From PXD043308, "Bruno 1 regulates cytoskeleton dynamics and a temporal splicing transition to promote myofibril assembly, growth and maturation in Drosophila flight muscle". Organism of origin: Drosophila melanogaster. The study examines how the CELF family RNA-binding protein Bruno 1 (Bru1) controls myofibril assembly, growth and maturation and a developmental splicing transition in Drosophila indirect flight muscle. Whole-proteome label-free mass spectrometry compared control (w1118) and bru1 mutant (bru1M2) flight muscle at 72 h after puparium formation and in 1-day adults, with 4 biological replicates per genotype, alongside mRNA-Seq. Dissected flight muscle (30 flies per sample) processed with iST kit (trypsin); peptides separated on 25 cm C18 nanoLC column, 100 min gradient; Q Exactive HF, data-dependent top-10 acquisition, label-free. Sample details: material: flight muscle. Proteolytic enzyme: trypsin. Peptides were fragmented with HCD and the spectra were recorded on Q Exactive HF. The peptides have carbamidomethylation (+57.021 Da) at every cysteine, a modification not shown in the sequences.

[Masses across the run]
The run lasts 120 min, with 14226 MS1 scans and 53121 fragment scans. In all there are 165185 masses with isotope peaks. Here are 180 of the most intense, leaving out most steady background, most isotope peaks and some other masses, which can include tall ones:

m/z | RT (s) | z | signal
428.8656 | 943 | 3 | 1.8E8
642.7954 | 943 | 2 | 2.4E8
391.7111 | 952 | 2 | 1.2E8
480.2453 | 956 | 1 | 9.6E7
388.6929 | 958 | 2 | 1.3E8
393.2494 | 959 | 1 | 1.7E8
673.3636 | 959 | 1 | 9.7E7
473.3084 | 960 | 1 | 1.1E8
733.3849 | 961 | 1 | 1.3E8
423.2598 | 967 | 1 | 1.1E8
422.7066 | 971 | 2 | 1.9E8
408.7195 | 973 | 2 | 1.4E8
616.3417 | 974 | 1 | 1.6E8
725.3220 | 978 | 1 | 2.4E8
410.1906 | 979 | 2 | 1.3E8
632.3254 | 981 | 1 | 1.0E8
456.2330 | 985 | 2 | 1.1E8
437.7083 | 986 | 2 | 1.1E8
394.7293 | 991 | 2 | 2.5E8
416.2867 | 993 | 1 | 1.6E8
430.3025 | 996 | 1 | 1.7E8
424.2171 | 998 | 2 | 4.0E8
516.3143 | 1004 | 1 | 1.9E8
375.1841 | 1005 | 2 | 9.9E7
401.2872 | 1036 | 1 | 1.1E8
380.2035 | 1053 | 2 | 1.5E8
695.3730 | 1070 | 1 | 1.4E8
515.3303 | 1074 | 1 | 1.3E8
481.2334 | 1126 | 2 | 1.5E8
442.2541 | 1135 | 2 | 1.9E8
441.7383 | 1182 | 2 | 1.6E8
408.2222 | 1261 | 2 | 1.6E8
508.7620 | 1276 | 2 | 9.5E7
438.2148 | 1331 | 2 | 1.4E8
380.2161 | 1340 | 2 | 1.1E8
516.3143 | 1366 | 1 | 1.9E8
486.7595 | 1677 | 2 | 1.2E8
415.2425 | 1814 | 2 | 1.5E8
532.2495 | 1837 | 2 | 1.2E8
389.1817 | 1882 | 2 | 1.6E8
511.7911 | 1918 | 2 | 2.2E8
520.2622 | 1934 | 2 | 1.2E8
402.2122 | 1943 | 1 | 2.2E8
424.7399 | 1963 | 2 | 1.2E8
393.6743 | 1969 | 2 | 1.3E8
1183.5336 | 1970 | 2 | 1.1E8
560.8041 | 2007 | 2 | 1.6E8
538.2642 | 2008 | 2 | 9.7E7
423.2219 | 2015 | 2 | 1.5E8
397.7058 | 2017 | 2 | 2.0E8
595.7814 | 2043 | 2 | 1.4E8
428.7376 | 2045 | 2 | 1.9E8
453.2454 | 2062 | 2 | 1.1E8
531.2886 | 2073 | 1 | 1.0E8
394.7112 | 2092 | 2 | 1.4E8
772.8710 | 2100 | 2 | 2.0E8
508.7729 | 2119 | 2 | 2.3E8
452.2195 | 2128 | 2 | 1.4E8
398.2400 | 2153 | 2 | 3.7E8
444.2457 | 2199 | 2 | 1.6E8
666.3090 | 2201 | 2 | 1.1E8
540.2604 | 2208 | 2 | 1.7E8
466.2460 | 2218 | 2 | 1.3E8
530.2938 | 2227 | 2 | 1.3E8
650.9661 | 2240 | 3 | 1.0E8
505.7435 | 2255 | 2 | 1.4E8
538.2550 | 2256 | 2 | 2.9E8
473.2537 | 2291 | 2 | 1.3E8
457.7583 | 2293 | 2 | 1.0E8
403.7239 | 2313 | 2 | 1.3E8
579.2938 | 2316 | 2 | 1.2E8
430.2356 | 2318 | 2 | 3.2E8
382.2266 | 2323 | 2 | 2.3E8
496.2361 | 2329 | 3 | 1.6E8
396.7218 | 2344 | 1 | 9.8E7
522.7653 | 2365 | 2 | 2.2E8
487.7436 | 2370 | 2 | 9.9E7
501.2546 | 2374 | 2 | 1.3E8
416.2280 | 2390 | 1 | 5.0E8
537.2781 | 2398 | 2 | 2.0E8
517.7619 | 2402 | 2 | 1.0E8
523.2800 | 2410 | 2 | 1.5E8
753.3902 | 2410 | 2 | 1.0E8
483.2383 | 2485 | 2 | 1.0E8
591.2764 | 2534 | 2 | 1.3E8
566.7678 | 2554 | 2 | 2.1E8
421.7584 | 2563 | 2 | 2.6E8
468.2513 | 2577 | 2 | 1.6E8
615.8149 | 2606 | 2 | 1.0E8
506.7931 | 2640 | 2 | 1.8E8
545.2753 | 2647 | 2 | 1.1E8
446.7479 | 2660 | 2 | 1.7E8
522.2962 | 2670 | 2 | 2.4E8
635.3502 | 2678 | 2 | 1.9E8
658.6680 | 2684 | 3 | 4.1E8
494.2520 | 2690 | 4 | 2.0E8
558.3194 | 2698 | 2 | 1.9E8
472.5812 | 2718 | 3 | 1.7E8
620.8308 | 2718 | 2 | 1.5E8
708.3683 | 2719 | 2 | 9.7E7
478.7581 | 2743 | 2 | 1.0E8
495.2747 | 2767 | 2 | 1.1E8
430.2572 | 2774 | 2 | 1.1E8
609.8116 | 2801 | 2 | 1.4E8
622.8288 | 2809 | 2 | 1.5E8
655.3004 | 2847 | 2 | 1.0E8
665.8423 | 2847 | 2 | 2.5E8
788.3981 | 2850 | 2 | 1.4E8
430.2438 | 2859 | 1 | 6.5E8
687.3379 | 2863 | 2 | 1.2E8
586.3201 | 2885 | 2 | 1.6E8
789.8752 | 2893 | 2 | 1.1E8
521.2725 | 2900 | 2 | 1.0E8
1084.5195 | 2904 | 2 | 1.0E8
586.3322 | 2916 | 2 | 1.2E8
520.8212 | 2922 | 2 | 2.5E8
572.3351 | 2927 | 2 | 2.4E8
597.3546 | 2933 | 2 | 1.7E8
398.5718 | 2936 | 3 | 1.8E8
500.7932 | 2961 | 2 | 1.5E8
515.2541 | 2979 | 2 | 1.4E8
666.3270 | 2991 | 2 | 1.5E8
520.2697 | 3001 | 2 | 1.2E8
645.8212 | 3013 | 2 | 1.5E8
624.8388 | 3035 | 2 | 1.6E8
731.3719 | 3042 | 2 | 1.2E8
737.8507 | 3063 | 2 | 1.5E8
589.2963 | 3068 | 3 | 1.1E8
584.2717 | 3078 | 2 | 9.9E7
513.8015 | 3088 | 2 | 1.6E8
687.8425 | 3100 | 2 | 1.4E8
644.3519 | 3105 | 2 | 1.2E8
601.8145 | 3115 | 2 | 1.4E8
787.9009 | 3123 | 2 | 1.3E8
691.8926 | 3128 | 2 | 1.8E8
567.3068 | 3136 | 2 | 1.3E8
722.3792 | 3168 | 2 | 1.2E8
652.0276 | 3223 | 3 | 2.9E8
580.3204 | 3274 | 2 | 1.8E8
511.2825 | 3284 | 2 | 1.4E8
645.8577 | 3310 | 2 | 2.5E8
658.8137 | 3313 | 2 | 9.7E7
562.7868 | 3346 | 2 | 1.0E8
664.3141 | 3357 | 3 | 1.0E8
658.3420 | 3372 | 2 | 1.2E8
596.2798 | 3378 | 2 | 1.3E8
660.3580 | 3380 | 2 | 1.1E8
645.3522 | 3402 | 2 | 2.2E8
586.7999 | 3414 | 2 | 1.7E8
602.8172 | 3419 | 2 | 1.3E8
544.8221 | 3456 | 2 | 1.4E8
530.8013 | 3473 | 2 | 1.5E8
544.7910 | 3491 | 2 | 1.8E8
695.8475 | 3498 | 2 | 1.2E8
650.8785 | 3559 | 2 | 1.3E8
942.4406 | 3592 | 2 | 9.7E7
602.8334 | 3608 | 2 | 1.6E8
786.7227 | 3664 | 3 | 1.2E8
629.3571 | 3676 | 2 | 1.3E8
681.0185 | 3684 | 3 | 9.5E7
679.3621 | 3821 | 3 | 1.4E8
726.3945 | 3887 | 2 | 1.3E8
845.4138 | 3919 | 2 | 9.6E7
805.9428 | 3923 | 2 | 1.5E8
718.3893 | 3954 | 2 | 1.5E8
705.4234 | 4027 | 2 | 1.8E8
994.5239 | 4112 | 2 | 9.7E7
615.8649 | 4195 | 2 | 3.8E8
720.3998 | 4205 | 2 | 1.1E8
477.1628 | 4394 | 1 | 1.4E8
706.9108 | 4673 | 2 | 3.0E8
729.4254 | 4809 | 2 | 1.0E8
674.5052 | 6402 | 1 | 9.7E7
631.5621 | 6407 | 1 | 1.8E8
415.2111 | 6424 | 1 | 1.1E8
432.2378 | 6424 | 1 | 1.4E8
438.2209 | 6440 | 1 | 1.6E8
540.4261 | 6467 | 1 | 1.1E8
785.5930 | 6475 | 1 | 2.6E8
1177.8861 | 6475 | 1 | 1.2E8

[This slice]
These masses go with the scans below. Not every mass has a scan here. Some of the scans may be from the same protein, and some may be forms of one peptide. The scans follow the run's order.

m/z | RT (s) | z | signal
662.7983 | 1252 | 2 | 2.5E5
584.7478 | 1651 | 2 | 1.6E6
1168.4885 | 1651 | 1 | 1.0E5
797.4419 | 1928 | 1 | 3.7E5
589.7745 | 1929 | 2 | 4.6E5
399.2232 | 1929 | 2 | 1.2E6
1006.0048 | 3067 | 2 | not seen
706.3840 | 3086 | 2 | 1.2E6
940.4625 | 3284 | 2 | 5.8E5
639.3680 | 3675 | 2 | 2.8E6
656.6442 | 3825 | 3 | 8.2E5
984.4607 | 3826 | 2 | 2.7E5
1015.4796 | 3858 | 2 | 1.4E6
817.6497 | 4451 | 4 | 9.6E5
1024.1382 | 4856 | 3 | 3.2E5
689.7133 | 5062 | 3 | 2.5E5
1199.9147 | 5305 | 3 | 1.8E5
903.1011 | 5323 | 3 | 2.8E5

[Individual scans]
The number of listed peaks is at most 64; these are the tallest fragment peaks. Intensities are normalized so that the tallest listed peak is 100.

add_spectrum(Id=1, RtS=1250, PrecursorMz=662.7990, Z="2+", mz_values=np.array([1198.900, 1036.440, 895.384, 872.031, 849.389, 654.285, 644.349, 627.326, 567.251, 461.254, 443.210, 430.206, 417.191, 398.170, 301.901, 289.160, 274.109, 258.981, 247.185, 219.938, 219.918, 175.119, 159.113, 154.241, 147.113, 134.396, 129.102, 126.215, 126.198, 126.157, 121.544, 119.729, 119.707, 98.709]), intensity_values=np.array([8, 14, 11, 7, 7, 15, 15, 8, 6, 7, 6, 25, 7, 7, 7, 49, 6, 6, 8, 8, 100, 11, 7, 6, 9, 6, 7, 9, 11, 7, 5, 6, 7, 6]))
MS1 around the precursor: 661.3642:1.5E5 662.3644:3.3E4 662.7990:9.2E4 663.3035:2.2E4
Proposed peptides:
1. RASDAQEYDGGR [0.70]
Protein: Protein disulfide-isomerase A6 homolog (CaBP1, Q9V438), if the peptide is right
Fragment ions: 175.119 (y1+) | 289.160 (y3+) | 567.251 (y5+) | 895.384 (y8+) | 430.206 (b4+) | 1036.440 (b9+) | 654.285 (parent-NH3++)

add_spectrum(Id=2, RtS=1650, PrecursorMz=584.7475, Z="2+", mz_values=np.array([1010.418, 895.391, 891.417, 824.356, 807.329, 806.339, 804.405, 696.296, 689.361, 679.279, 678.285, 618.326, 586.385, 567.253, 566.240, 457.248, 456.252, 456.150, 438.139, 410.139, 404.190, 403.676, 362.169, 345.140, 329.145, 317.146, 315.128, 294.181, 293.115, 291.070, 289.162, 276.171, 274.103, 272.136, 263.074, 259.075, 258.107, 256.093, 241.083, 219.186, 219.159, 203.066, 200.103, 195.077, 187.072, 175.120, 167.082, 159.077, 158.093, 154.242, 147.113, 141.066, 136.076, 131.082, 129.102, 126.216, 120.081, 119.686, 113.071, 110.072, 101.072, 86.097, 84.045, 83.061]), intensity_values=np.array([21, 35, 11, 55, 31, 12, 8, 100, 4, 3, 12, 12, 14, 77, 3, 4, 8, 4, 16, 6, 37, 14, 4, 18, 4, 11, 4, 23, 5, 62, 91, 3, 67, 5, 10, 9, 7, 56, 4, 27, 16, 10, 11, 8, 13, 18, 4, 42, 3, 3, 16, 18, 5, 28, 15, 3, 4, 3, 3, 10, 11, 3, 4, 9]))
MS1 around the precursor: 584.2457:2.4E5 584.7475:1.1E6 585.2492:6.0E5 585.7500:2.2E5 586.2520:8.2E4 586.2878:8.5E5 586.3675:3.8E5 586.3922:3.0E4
Proposed peptides:
1. ASDAQEYDGGR [0.99]
Protein: Protein disulfide-isomerase A6 homolog (CaBP1, Q9V438)
Fragment ions: 175.120 (y1+) | 289.162 (y3+) | 404.190 (y4+) | 567.253 (y5+) | 696.296 (y6+) | 824.356 (y7+) | 895.391 (y8+) | 1010.418 (y9+) | 159.077 (b2+) | 274.103 (b3+) | 345.140 (b4+) | 158.093 (y1-NH3+) | 272.136 (y3-NH3+) | 678.285 (y6-H2O+) | 806.339 (y7-H2O+) | 807.329 (y7-NH3+) | 403.676 (y7-H2O++) | 141.066 (b2-H2O+) | 256.093 (b3-H2O+) | 131.082 (a2+) | 317.146 (a4+) | 187.072 (int(DA)) | 200.103 (int(AQ)) | 203.066 (int(SD)) | 258.107 (int(QE)) | 293.115 (int(EY)) | 315.128 (int(DAQ)) | 329.145 (int(AQE)) | 84.045 (immonium E-H2O) | 101.072 (immonium Q) | 136.076 (immonium Y)

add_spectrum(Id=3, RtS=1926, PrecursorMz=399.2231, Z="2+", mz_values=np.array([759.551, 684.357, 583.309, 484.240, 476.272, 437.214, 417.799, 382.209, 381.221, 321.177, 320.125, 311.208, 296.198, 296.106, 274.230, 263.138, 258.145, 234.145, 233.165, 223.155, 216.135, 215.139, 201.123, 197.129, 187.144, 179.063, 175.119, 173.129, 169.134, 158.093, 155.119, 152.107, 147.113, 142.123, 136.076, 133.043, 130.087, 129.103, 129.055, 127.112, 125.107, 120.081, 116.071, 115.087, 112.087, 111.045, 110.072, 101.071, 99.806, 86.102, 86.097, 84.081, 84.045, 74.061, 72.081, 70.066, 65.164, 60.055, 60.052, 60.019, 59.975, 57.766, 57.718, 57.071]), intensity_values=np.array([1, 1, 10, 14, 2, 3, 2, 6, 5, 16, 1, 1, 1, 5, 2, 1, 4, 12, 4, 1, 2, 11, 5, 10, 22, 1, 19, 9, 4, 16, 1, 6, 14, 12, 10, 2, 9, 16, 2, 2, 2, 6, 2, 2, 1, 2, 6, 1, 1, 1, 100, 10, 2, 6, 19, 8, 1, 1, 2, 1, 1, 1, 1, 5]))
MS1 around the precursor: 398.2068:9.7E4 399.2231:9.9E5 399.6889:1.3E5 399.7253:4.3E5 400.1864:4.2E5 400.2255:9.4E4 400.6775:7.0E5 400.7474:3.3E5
Proposed peptides:
1. LTVYSSK [0.99]
Protein: Grasp65 (Grasp65, Q9VW57)
Fragment ions: 147.113 (y1+) | 234.145 (y2+) | 321.177 (y3+) | 484.240 (y4+) | 583.309 (y5+) | 684.357 (y6+) | 215.139 (b2+) | 129.103 (y1-H2O+) | 130.087 (y1-NH3+) | 216.135 (y2-H2O+) | 197.129 (b2-H2O+) | 296.198 (b3-H2O+) | 187.144 (a2+) | 173.129 (int(TV-CO)) | 201.123 (int(TV)) | 263.138 (int(VY)) | 72.081 (immonium V) | 74.061 (immonium T) | 84.081 (immonium K-NH3) | 86.097 (immonium L/I) | 136.076 (immonium Y)

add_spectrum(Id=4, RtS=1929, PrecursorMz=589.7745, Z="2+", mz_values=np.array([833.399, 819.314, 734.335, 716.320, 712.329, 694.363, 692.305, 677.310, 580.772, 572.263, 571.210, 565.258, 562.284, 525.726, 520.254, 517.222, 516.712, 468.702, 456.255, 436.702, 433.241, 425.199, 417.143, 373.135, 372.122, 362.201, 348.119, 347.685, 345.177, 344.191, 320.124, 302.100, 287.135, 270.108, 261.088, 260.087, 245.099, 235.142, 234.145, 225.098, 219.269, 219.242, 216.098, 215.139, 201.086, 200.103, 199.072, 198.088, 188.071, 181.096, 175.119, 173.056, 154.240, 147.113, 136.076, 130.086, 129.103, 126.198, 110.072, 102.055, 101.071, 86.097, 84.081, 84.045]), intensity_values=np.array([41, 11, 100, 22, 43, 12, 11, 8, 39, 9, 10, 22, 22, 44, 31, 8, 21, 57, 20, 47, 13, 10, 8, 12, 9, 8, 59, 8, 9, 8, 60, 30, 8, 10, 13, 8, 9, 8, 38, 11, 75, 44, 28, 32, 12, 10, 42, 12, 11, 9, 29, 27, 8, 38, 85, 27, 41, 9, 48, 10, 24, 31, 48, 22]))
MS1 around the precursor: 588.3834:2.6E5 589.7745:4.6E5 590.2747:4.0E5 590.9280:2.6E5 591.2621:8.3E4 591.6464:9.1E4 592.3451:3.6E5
Proposed peptides:
1. ELSHFSESSR [0.85]
2. ESYTYTAQSK via the M+1 peak [0.10]
Protein: 3',5'-cyclic-AMP phosphodiesterase, isoform F (dnc, Q8IRU4)
Fragment ions, assuming the first: 175.119 (y1+) | 565.258 (y5+) | 712.329 (y6+) | 425.199 (y7++) | 102.055 (a1+) | 215.139 (a2+) | 580.772 (parent-H2O++) | 84.045 (immonium E-H2O) | 86.097 (immonium L/I) | 110.072 (immonium H)

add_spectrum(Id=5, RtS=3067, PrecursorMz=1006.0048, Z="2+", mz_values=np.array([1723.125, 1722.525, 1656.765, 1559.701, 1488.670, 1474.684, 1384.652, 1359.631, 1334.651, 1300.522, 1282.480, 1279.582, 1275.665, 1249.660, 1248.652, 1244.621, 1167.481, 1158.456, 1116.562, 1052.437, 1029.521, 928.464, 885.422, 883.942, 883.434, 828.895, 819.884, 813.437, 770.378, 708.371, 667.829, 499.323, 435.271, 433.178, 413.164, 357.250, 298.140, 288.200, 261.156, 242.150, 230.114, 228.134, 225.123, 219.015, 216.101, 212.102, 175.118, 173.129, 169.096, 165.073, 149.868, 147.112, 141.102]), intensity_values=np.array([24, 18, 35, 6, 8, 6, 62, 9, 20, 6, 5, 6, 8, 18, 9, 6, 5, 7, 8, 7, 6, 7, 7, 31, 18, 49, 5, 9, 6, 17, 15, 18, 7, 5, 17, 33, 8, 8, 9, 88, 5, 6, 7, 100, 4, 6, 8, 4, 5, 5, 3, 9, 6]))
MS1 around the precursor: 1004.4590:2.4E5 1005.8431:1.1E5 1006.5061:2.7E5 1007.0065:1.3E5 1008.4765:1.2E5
Proposed peptides:
1. LQIPAEDQSTDQADAAPIK [0.99]
Protein: Lon protease homolog, mitochondrial (Lon, Q7KUT2)
Fragment ions: 147.112 (y1+) | 357.250 (y3+) | 499.323 (y5+) | 813.437 (y8+) | 928.464 (y9+) | 1029.521 (y10+) | 1116.562 (y11+) | 1244.621 (y12+) | 1359.631 (y13+) | 1488.670 (y14+) | 1559.701 (y15+) | 1656.765 (y16+) | 828.895 (y16++) | 885.422 (y17++) | 242.150 (b2+) | 819.884 (y16-H2O++) | 225.123 (b2-NH3+) | 298.140 (int(PAE)) | 413.164 (int(PAED))

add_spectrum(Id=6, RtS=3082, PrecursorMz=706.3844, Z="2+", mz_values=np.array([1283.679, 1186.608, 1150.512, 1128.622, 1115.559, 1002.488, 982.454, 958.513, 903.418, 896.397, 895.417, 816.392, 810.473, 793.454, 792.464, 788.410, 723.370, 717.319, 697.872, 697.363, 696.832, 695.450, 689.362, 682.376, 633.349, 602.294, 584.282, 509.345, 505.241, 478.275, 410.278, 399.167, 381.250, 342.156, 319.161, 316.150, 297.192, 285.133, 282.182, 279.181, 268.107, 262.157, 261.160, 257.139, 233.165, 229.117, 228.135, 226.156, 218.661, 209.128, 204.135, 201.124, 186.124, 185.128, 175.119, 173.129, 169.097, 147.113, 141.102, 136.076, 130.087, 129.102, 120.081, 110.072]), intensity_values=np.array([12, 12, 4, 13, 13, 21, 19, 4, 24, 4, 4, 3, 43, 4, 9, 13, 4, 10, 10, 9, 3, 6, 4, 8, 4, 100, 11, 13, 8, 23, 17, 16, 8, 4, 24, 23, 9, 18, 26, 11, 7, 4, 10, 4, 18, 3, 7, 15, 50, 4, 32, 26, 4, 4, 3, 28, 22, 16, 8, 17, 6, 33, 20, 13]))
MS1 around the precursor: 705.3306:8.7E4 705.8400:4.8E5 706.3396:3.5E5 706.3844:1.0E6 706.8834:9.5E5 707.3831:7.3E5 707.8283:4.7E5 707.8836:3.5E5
Proposed peptides:
1. KPAIVSVDPWDGK [0.99]
Protein: Protein disulfide-isomerase A6 homolog (CaBP1, Q9V438)
Fragment ions: 147.113 (y1+) | 204.135 (y2+) | 319.161 (y3+) | 505.241 (y4+) | 602.294 (y5+) | 717.319 (y6+) | 816.392 (y7+) | 903.418 (y8+) | 1002.488 (y9+) | 1115.559 (y10+) | 1186.608 (y11+) | 1283.679 (y12+) | 226.156 (b2+) | 297.192 (b3+) | 410.278 (b4+) | 509.345 (b5+) | 695.450 (b7+) | 810.473 (b8+) | 129.102 (y1-H2O+) | 130.087 (y1-NH3+) | 186.124 (y2-H2O+) | 584.282 (y5-H2O+) | 209.128 (b2-NH3+) | 279.181 (b3-H2O+) | 792.464 (b8-H2O+) | 793.454 (b8-NH3+) | 697.872 (parent-NH3++) | 141.102 (int(PA-CO)) | 169.097 (int(PA)) | 185.128 (int(AI)) | 282.182 (int(PAI)) | 381.250 (int(PAIV)) | 399.167 (int(DPW))

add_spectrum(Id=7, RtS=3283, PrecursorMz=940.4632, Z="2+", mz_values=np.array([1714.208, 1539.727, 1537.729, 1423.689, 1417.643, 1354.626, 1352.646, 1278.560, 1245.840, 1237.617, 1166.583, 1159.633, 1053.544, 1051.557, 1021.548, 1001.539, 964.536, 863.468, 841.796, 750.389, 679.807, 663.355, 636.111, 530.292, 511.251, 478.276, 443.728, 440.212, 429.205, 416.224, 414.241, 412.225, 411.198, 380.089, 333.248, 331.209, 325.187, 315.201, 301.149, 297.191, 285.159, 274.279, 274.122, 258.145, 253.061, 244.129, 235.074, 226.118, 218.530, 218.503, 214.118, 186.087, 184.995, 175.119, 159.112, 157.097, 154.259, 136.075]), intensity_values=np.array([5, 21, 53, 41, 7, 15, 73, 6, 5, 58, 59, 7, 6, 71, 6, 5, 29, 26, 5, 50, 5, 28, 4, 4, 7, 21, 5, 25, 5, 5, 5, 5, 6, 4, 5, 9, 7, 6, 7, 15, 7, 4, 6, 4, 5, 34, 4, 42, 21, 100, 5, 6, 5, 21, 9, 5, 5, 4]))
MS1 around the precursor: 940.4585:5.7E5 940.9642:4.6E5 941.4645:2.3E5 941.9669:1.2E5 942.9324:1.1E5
Proposed peptides:
1. VGSVNADADSTLSGQFGVR [0.99]
Protein: Protein disulfide-isomerase A6 homolog (CaBP1, Q9V438)
Fragment ions: 175.119 (y1+) | 331.209 (y3+) | 478.276 (y4+) | 663.355 (y6+) | 750.389 (y7+) | 863.468 (y8+) | 1051.557 (y10+) | 1166.583 (y11+) | 1237.617 (y12+) | 1352.646 (y13+) | 1423.689 (y14+) | 1537.729 (y15+) | 157.097 (b2+) | 244.129 (b3+) | 226.118 (b3-H2O+) | 325.187 (b4-H2O+) | 440.212 (b5-NH3+) | 511.251 (b6-NH3+) | 186.087 (int(NA)) | 214.118 (int(VN)) | 258.145 (int(LSG)) | 301.149 (int(SVN))

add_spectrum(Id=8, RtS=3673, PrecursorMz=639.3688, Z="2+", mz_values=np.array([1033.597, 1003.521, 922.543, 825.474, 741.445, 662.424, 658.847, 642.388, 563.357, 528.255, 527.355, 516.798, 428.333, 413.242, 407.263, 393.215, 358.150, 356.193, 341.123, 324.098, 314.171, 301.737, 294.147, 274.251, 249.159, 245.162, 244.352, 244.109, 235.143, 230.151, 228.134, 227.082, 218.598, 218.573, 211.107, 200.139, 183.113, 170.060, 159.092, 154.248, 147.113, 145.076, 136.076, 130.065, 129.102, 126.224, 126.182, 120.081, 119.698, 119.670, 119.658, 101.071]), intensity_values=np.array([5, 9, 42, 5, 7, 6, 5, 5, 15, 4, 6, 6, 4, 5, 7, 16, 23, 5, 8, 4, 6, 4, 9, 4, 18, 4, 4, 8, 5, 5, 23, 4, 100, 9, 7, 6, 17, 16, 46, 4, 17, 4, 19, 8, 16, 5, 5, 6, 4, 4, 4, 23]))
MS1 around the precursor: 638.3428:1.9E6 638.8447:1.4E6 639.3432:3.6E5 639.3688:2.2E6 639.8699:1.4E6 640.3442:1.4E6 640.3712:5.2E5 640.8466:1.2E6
Proposed peptides:
1. LNQPYVGVFLK [0.99]
Protein: Lon protease homolog, mitochondrial (Lon, Q7KUT2)
Fragment ions: 147.113 (y1+) | 407.263 (y3+) | 563.357 (y5+) | 662.424 (y6+) | 825.474 (y7+) | 413.242 (y7++) | 922.543 (y8+) | 228.134 (b2+) | 356.193 (b3+) | 129.102 (y1-H2O+) | 211.107 (b2-NH3+) | 200.139 (a2+) | 101.071 (immonium Q) | 120.081 (immonium F) | 136.076 (immonium Y)

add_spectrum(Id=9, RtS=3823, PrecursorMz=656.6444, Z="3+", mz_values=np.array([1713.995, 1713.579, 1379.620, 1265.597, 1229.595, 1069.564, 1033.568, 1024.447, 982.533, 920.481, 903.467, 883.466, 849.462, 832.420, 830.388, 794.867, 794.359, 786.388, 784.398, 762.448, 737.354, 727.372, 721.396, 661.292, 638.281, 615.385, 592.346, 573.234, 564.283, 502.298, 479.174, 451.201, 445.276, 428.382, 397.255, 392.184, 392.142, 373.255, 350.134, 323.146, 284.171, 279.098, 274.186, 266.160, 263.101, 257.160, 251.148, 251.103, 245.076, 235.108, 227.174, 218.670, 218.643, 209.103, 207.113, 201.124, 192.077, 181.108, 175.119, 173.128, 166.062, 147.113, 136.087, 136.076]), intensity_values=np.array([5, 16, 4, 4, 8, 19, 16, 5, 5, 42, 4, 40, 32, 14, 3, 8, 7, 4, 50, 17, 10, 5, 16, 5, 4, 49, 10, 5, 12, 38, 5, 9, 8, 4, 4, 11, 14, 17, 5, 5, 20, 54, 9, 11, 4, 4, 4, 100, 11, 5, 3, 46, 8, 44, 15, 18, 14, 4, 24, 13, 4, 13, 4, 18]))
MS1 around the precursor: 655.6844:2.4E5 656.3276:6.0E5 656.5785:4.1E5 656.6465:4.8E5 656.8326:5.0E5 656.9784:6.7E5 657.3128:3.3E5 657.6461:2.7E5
Proposed peptides:
1. ISFDEFCSVVGNTDIHK [0.99]
Protein: Calcineurin subunit B type 2 (CanB2, Q24214) (or a close relative)
Fragment ions: 147.113 (y1+) | 284.171 (y2+) | 397.255 (y3+) | 727.372 (y6+) | 784.398 (y7+) | 883.466 (y8+) | 982.533 (y9+) | 1069.564 (y10+) | 1229.595 (y11+) | 201.124 (b2+) | 266.160 (y2-H2O+) | 173.128 (a2+)

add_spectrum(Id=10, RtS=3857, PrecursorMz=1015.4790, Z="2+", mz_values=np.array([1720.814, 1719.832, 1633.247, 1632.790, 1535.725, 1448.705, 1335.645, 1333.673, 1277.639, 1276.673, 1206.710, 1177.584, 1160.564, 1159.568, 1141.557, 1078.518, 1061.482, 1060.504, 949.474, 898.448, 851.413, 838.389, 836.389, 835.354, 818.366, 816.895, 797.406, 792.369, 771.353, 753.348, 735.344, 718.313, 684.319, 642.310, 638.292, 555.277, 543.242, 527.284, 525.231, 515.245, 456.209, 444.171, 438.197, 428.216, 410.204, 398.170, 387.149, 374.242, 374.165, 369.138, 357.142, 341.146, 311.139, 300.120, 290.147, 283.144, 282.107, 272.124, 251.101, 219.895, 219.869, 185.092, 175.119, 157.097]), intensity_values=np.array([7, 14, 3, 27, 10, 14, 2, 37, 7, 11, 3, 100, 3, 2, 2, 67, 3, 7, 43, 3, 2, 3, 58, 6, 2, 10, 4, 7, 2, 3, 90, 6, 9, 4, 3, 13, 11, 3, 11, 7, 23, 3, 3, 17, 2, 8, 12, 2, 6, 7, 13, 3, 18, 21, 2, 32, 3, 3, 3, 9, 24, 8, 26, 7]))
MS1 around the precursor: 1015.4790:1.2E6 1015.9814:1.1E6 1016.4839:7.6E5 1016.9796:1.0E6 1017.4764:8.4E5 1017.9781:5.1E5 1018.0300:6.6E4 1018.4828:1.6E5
Proposed peptides:
1. FYSPSDGVVELTPSNFDR [0.99]
Protein: Protein disulfide-isomerase A6 homolog (CaBP1, Q9V438)
Fragment ions: 175.119 (y1+) | 290.147 (y2+) | 638.292 (y5+) | 735.344 (y6+) | 836.389 (y7+) | 949.474 (y8+) | 1078.518 (y9+) | 1177.584 (y10+) | 1333.673 (y12+) | 1448.705 (y13+) | 1535.725 (y14+) | 1632.790 (y15+) | 816.895 (y15++) | 1719.832 (y16+) | 311.139 (b2+) | 398.170 (b3+) | 718.313 (y6-NH3+) | 1060.504 (y9-H2O+) | 1061.482 (y9-NH3+) | 1159.568 (y10-H2O+) | 1160.564 (y10-NH3+) | 851.413 (y16-H2O++) | 283.144 (a2+) | 157.097 (int(GV)) | 185.092 (int(SP)) | 251.101 (int(YS)) | 272.124 (int(SPS)) | 282.107 (int(PSD-H2O)) | 300.120 (int(PSD)) | 357.142 (int(PSDG)) | 387.149 (int(SPSD)) | 456.209 (int(PSDGV)) | 555.277 (int(PSDGVV))

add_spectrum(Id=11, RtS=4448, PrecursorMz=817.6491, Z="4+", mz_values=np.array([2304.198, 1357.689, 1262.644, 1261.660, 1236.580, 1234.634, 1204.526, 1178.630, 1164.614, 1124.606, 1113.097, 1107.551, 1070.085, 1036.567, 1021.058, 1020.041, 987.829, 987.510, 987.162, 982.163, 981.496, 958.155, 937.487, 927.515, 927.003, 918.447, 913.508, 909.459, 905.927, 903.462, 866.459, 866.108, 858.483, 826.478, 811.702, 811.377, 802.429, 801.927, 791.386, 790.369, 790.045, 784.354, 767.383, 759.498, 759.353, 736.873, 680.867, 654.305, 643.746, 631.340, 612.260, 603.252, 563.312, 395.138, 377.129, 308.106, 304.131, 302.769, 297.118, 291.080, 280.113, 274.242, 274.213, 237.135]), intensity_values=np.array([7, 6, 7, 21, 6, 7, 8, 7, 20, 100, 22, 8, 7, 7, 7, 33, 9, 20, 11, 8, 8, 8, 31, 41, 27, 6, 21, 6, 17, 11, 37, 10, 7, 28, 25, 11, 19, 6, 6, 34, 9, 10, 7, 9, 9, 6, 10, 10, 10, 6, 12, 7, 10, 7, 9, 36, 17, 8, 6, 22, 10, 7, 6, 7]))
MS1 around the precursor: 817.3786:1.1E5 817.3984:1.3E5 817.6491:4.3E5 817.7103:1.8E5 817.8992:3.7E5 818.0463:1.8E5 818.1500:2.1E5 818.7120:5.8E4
Proposed peptides:
1. FCSFEGANESVWHILEVHPNSPAELAGLR via the M+1 peak [0.98]
Protein: Grasp65 (Grasp65, Q9VW57)
Fragment ions: 826.478 (y8+) | 913.508 (y9+) | 1124.606 (y11+) | 1261.660 (y12+) | 631.340 (y12++) | 680.867 (y13++) | 801.927 (y15++) | 858.483 (y16++) | 927.003 (y17++) | 1020.041 (y18++) | 1113.097 (y20++) | 1234.634 (y22++) | 866.108 (y24+++) | 958.155 (y26+++) | 987.162 (y27+++) | 308.106 (b2+) | 395.138 (b3+) | 736.873 (y14-NH3++) | 377.129 (b3-H2O+) | 280.113 (a2+) | 237.135 (int(VH)) | 802.429 (y15++ 13C)

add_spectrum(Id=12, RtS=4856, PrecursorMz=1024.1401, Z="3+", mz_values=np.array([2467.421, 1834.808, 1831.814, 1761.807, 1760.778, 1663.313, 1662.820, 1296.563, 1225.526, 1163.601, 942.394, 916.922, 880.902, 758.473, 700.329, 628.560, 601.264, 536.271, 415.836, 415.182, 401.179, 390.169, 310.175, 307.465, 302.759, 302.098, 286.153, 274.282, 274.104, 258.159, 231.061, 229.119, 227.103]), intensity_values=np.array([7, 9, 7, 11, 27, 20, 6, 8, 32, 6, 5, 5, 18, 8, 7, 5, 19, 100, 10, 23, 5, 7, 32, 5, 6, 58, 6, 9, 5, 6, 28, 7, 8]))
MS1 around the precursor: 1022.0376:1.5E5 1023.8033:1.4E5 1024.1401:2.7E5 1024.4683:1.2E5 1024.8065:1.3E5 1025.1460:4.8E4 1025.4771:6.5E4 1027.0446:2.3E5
Proposed peptides:
1. DDAIWVVEFYAPWCGHCQSLVPEYK via the M+1 peak [0.90]
Protein: Protein disulfide-isomerase A6 homolog (CaBP1, Q9V438)
Fragment ions: 310.175 (y2+) | 536.271 (y4+) | 1760.778 (y14+) | 880.902 (y14++) | 1831.814 (y15+) | 231.061 (b2+) | 302.098 (b3+) | 415.182 (b4+) | 601.264 (b5+) | 700.329 (b6+) | 274.104 (a3+) | 227.103 (int(PE)) | 229.119 (int(VE)) | 258.159 (int(WV-CO)) | 286.153 (int(WV)) | 390.169 (int(PEY))

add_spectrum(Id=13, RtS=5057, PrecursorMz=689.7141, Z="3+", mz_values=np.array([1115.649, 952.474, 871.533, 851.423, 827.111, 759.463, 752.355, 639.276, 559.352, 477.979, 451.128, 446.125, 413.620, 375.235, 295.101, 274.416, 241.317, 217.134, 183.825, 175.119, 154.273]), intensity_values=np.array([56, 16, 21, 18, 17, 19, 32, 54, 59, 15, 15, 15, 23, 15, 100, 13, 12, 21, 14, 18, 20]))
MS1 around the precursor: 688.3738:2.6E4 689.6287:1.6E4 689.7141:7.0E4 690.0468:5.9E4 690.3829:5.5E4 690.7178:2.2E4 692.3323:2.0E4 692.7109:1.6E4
Proposed peptides:
1. SHGEDLIVTPFAQILASLR [0.90]
Protein: 3',5'-cyclic-AMP phosphodiesterase, isoform F (dnc, Q8IRU4)
Fragment ions: 175.119 (y1+) | 375.235 (y3+) | 559.352 (y5+) | 871.533 (y8+) | 1115.649 (y10+) | 639.276 (b6+) | 752.355 (b7+) | 851.423 (b8+) | 952.474 (b9+)

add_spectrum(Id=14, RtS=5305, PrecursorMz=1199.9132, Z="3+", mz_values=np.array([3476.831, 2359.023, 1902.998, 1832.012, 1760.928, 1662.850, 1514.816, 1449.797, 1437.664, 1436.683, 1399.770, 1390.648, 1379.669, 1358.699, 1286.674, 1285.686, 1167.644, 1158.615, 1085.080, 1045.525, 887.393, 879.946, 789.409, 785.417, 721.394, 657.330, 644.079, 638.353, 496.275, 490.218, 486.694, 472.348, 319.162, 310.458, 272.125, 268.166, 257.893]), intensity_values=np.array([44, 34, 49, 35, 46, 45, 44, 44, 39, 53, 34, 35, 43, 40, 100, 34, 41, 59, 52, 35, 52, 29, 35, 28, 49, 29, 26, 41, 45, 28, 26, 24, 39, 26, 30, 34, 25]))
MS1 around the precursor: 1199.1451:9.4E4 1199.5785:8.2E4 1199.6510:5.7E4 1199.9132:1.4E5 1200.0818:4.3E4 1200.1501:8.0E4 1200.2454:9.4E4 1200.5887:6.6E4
Proposed peptides:
1. TDGEEELITNLN(deam)DVYNLGTFAQIQELQDLGDK via the M+1 peak [0.20]
2. TDGEEELITN(deam)LNDVYNLGTFAQIQELQDLGDK via the M+1 peak [0.15]
3. TDGEEELITNLNDVYN(deam)LGTFAQIQELQDLGDK via the M+1 peak [0.15]
4. TDGEEELITNLNDVYNLGTFAQIQELQDLGDK via the M+2 peak [0.10]
Protein: Lon protease homolog, mitochondrial (Lon, Q7KUT2), if the peptide is right
Fragment ions, assuming the first: 319.162 (y3+) | 1045.525 (y9+) | 1158.615 (y10+) | 1286.674 (y11+) | 1662.850 (y15+) | 887.393 (b8+) | 657.330 (y6-H2O+) | 879.946 (y16-NH3++)

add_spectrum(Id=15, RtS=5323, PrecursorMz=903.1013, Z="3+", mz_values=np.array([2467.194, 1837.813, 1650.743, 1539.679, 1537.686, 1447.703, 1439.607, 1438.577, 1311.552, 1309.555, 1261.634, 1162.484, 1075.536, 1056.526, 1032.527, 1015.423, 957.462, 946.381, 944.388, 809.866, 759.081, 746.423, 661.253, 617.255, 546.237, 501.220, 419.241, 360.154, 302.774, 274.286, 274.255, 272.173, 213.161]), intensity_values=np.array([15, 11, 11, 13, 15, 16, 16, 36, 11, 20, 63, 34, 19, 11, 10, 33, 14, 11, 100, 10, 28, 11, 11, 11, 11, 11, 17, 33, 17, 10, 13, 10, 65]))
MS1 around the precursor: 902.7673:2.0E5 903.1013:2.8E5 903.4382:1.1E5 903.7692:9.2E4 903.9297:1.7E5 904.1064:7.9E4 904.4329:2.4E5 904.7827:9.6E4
Proposed peptides:
1. LVLNSDDIWLVEFFAPWCGHCK via the M+1 peak [0.90]
Protein: Protein disulfide-isomerase A6 homolog (CaBP1, Q9V438)
Fragment ions: 501.220 (y4+) | 661.253 (y5+) | 944.388 (y7+) | 1015.423 (y8+) | 1162.484 (y9+) | 1309.555 (y10+) | 1438.577 (y11+) | 1537.686 (y12+) | 1650.743 (y13+) | 213.161 (b2+) | 1056.526 (b9+)

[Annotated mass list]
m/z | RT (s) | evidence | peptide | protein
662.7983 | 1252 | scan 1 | RASDAQEYDGGR (uncertain) | CaBP1, if the peptide is right
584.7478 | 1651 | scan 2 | ASDAQEYDGGR | CaBP1
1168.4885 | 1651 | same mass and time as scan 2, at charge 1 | ASDAQEYDGGR | CaBP1
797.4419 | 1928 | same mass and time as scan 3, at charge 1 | LTVYSSK | Grasp65
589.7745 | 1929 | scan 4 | ELSHFSESSR | dnc
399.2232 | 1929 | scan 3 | LTVYSSK | Grasp65
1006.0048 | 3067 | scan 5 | LQIPAEDQSTDQADAAPIK | Lon
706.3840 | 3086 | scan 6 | KPAIVSVDPWDGK | CaBP1
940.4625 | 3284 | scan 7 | VGSVNADADSTLSGQFGVR | CaBP1
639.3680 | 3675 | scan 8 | LNQPYVGVFLK | Lon
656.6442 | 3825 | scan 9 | ISFDEFCSVVGNTDIHK | CanB2 (or a close relative)
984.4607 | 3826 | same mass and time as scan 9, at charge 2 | ISFDEFCSVVGNTDIHK | CanB2 (or a close relative)
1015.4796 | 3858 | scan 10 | FYSPSDGVVELTPSNFDR | CaBP1
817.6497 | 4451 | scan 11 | FCSFEGANESVWHILEVHPNSPAELAGLR via the M+1 peak | Grasp65
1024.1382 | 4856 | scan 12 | DDAIWVVEFYAPWCGHCQSLVPEYK via the M+1 peak | CaBP1
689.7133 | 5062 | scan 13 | SHGEDLIVTPFAQILASLR | dnc
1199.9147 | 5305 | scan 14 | TDGEEELITNLN(deam)DVYNLGTFAQIQELQDLGDK via the M+1 peak (only a guess) | Lon, if the peptide is right
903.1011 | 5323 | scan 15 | LVLNSDDIWLVEFFAPWCGHCK via the M+1 peak | CaBP1

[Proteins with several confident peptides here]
- Scans 2, 6, 7, 10, 12 and 15: 6 peptides of Protein disulfide-isomerase A6 homolog (CaBP1, Q9V438). These scans cover residues 20-37, 42-66, 78-96, 169-190, 242-252 and 399-411 of its 433 residues. Scan 1 may belong here too.
- Scans 3 and 11: 2 peptides of Grasp65 (Grasp65, Q9VW57). These scans cover residues 69-75 and 102-130 of its 460 residues.
- Scans 4 and 13: 2 peptides of 3',5'-cyclic-AMP phosphodiesterase, isoform F (dnc, Q8IRU4). These scans cover residues 49-67 and 154-163 of its 662 residues.
- Scans 5 and 8: 2 peptides of Lon protease homolog, mitochondrial (Lon, Q7KUT2). These scans cover residues 129-139 and 213-231 of its 1024 residues. Scan 14 may belong here too.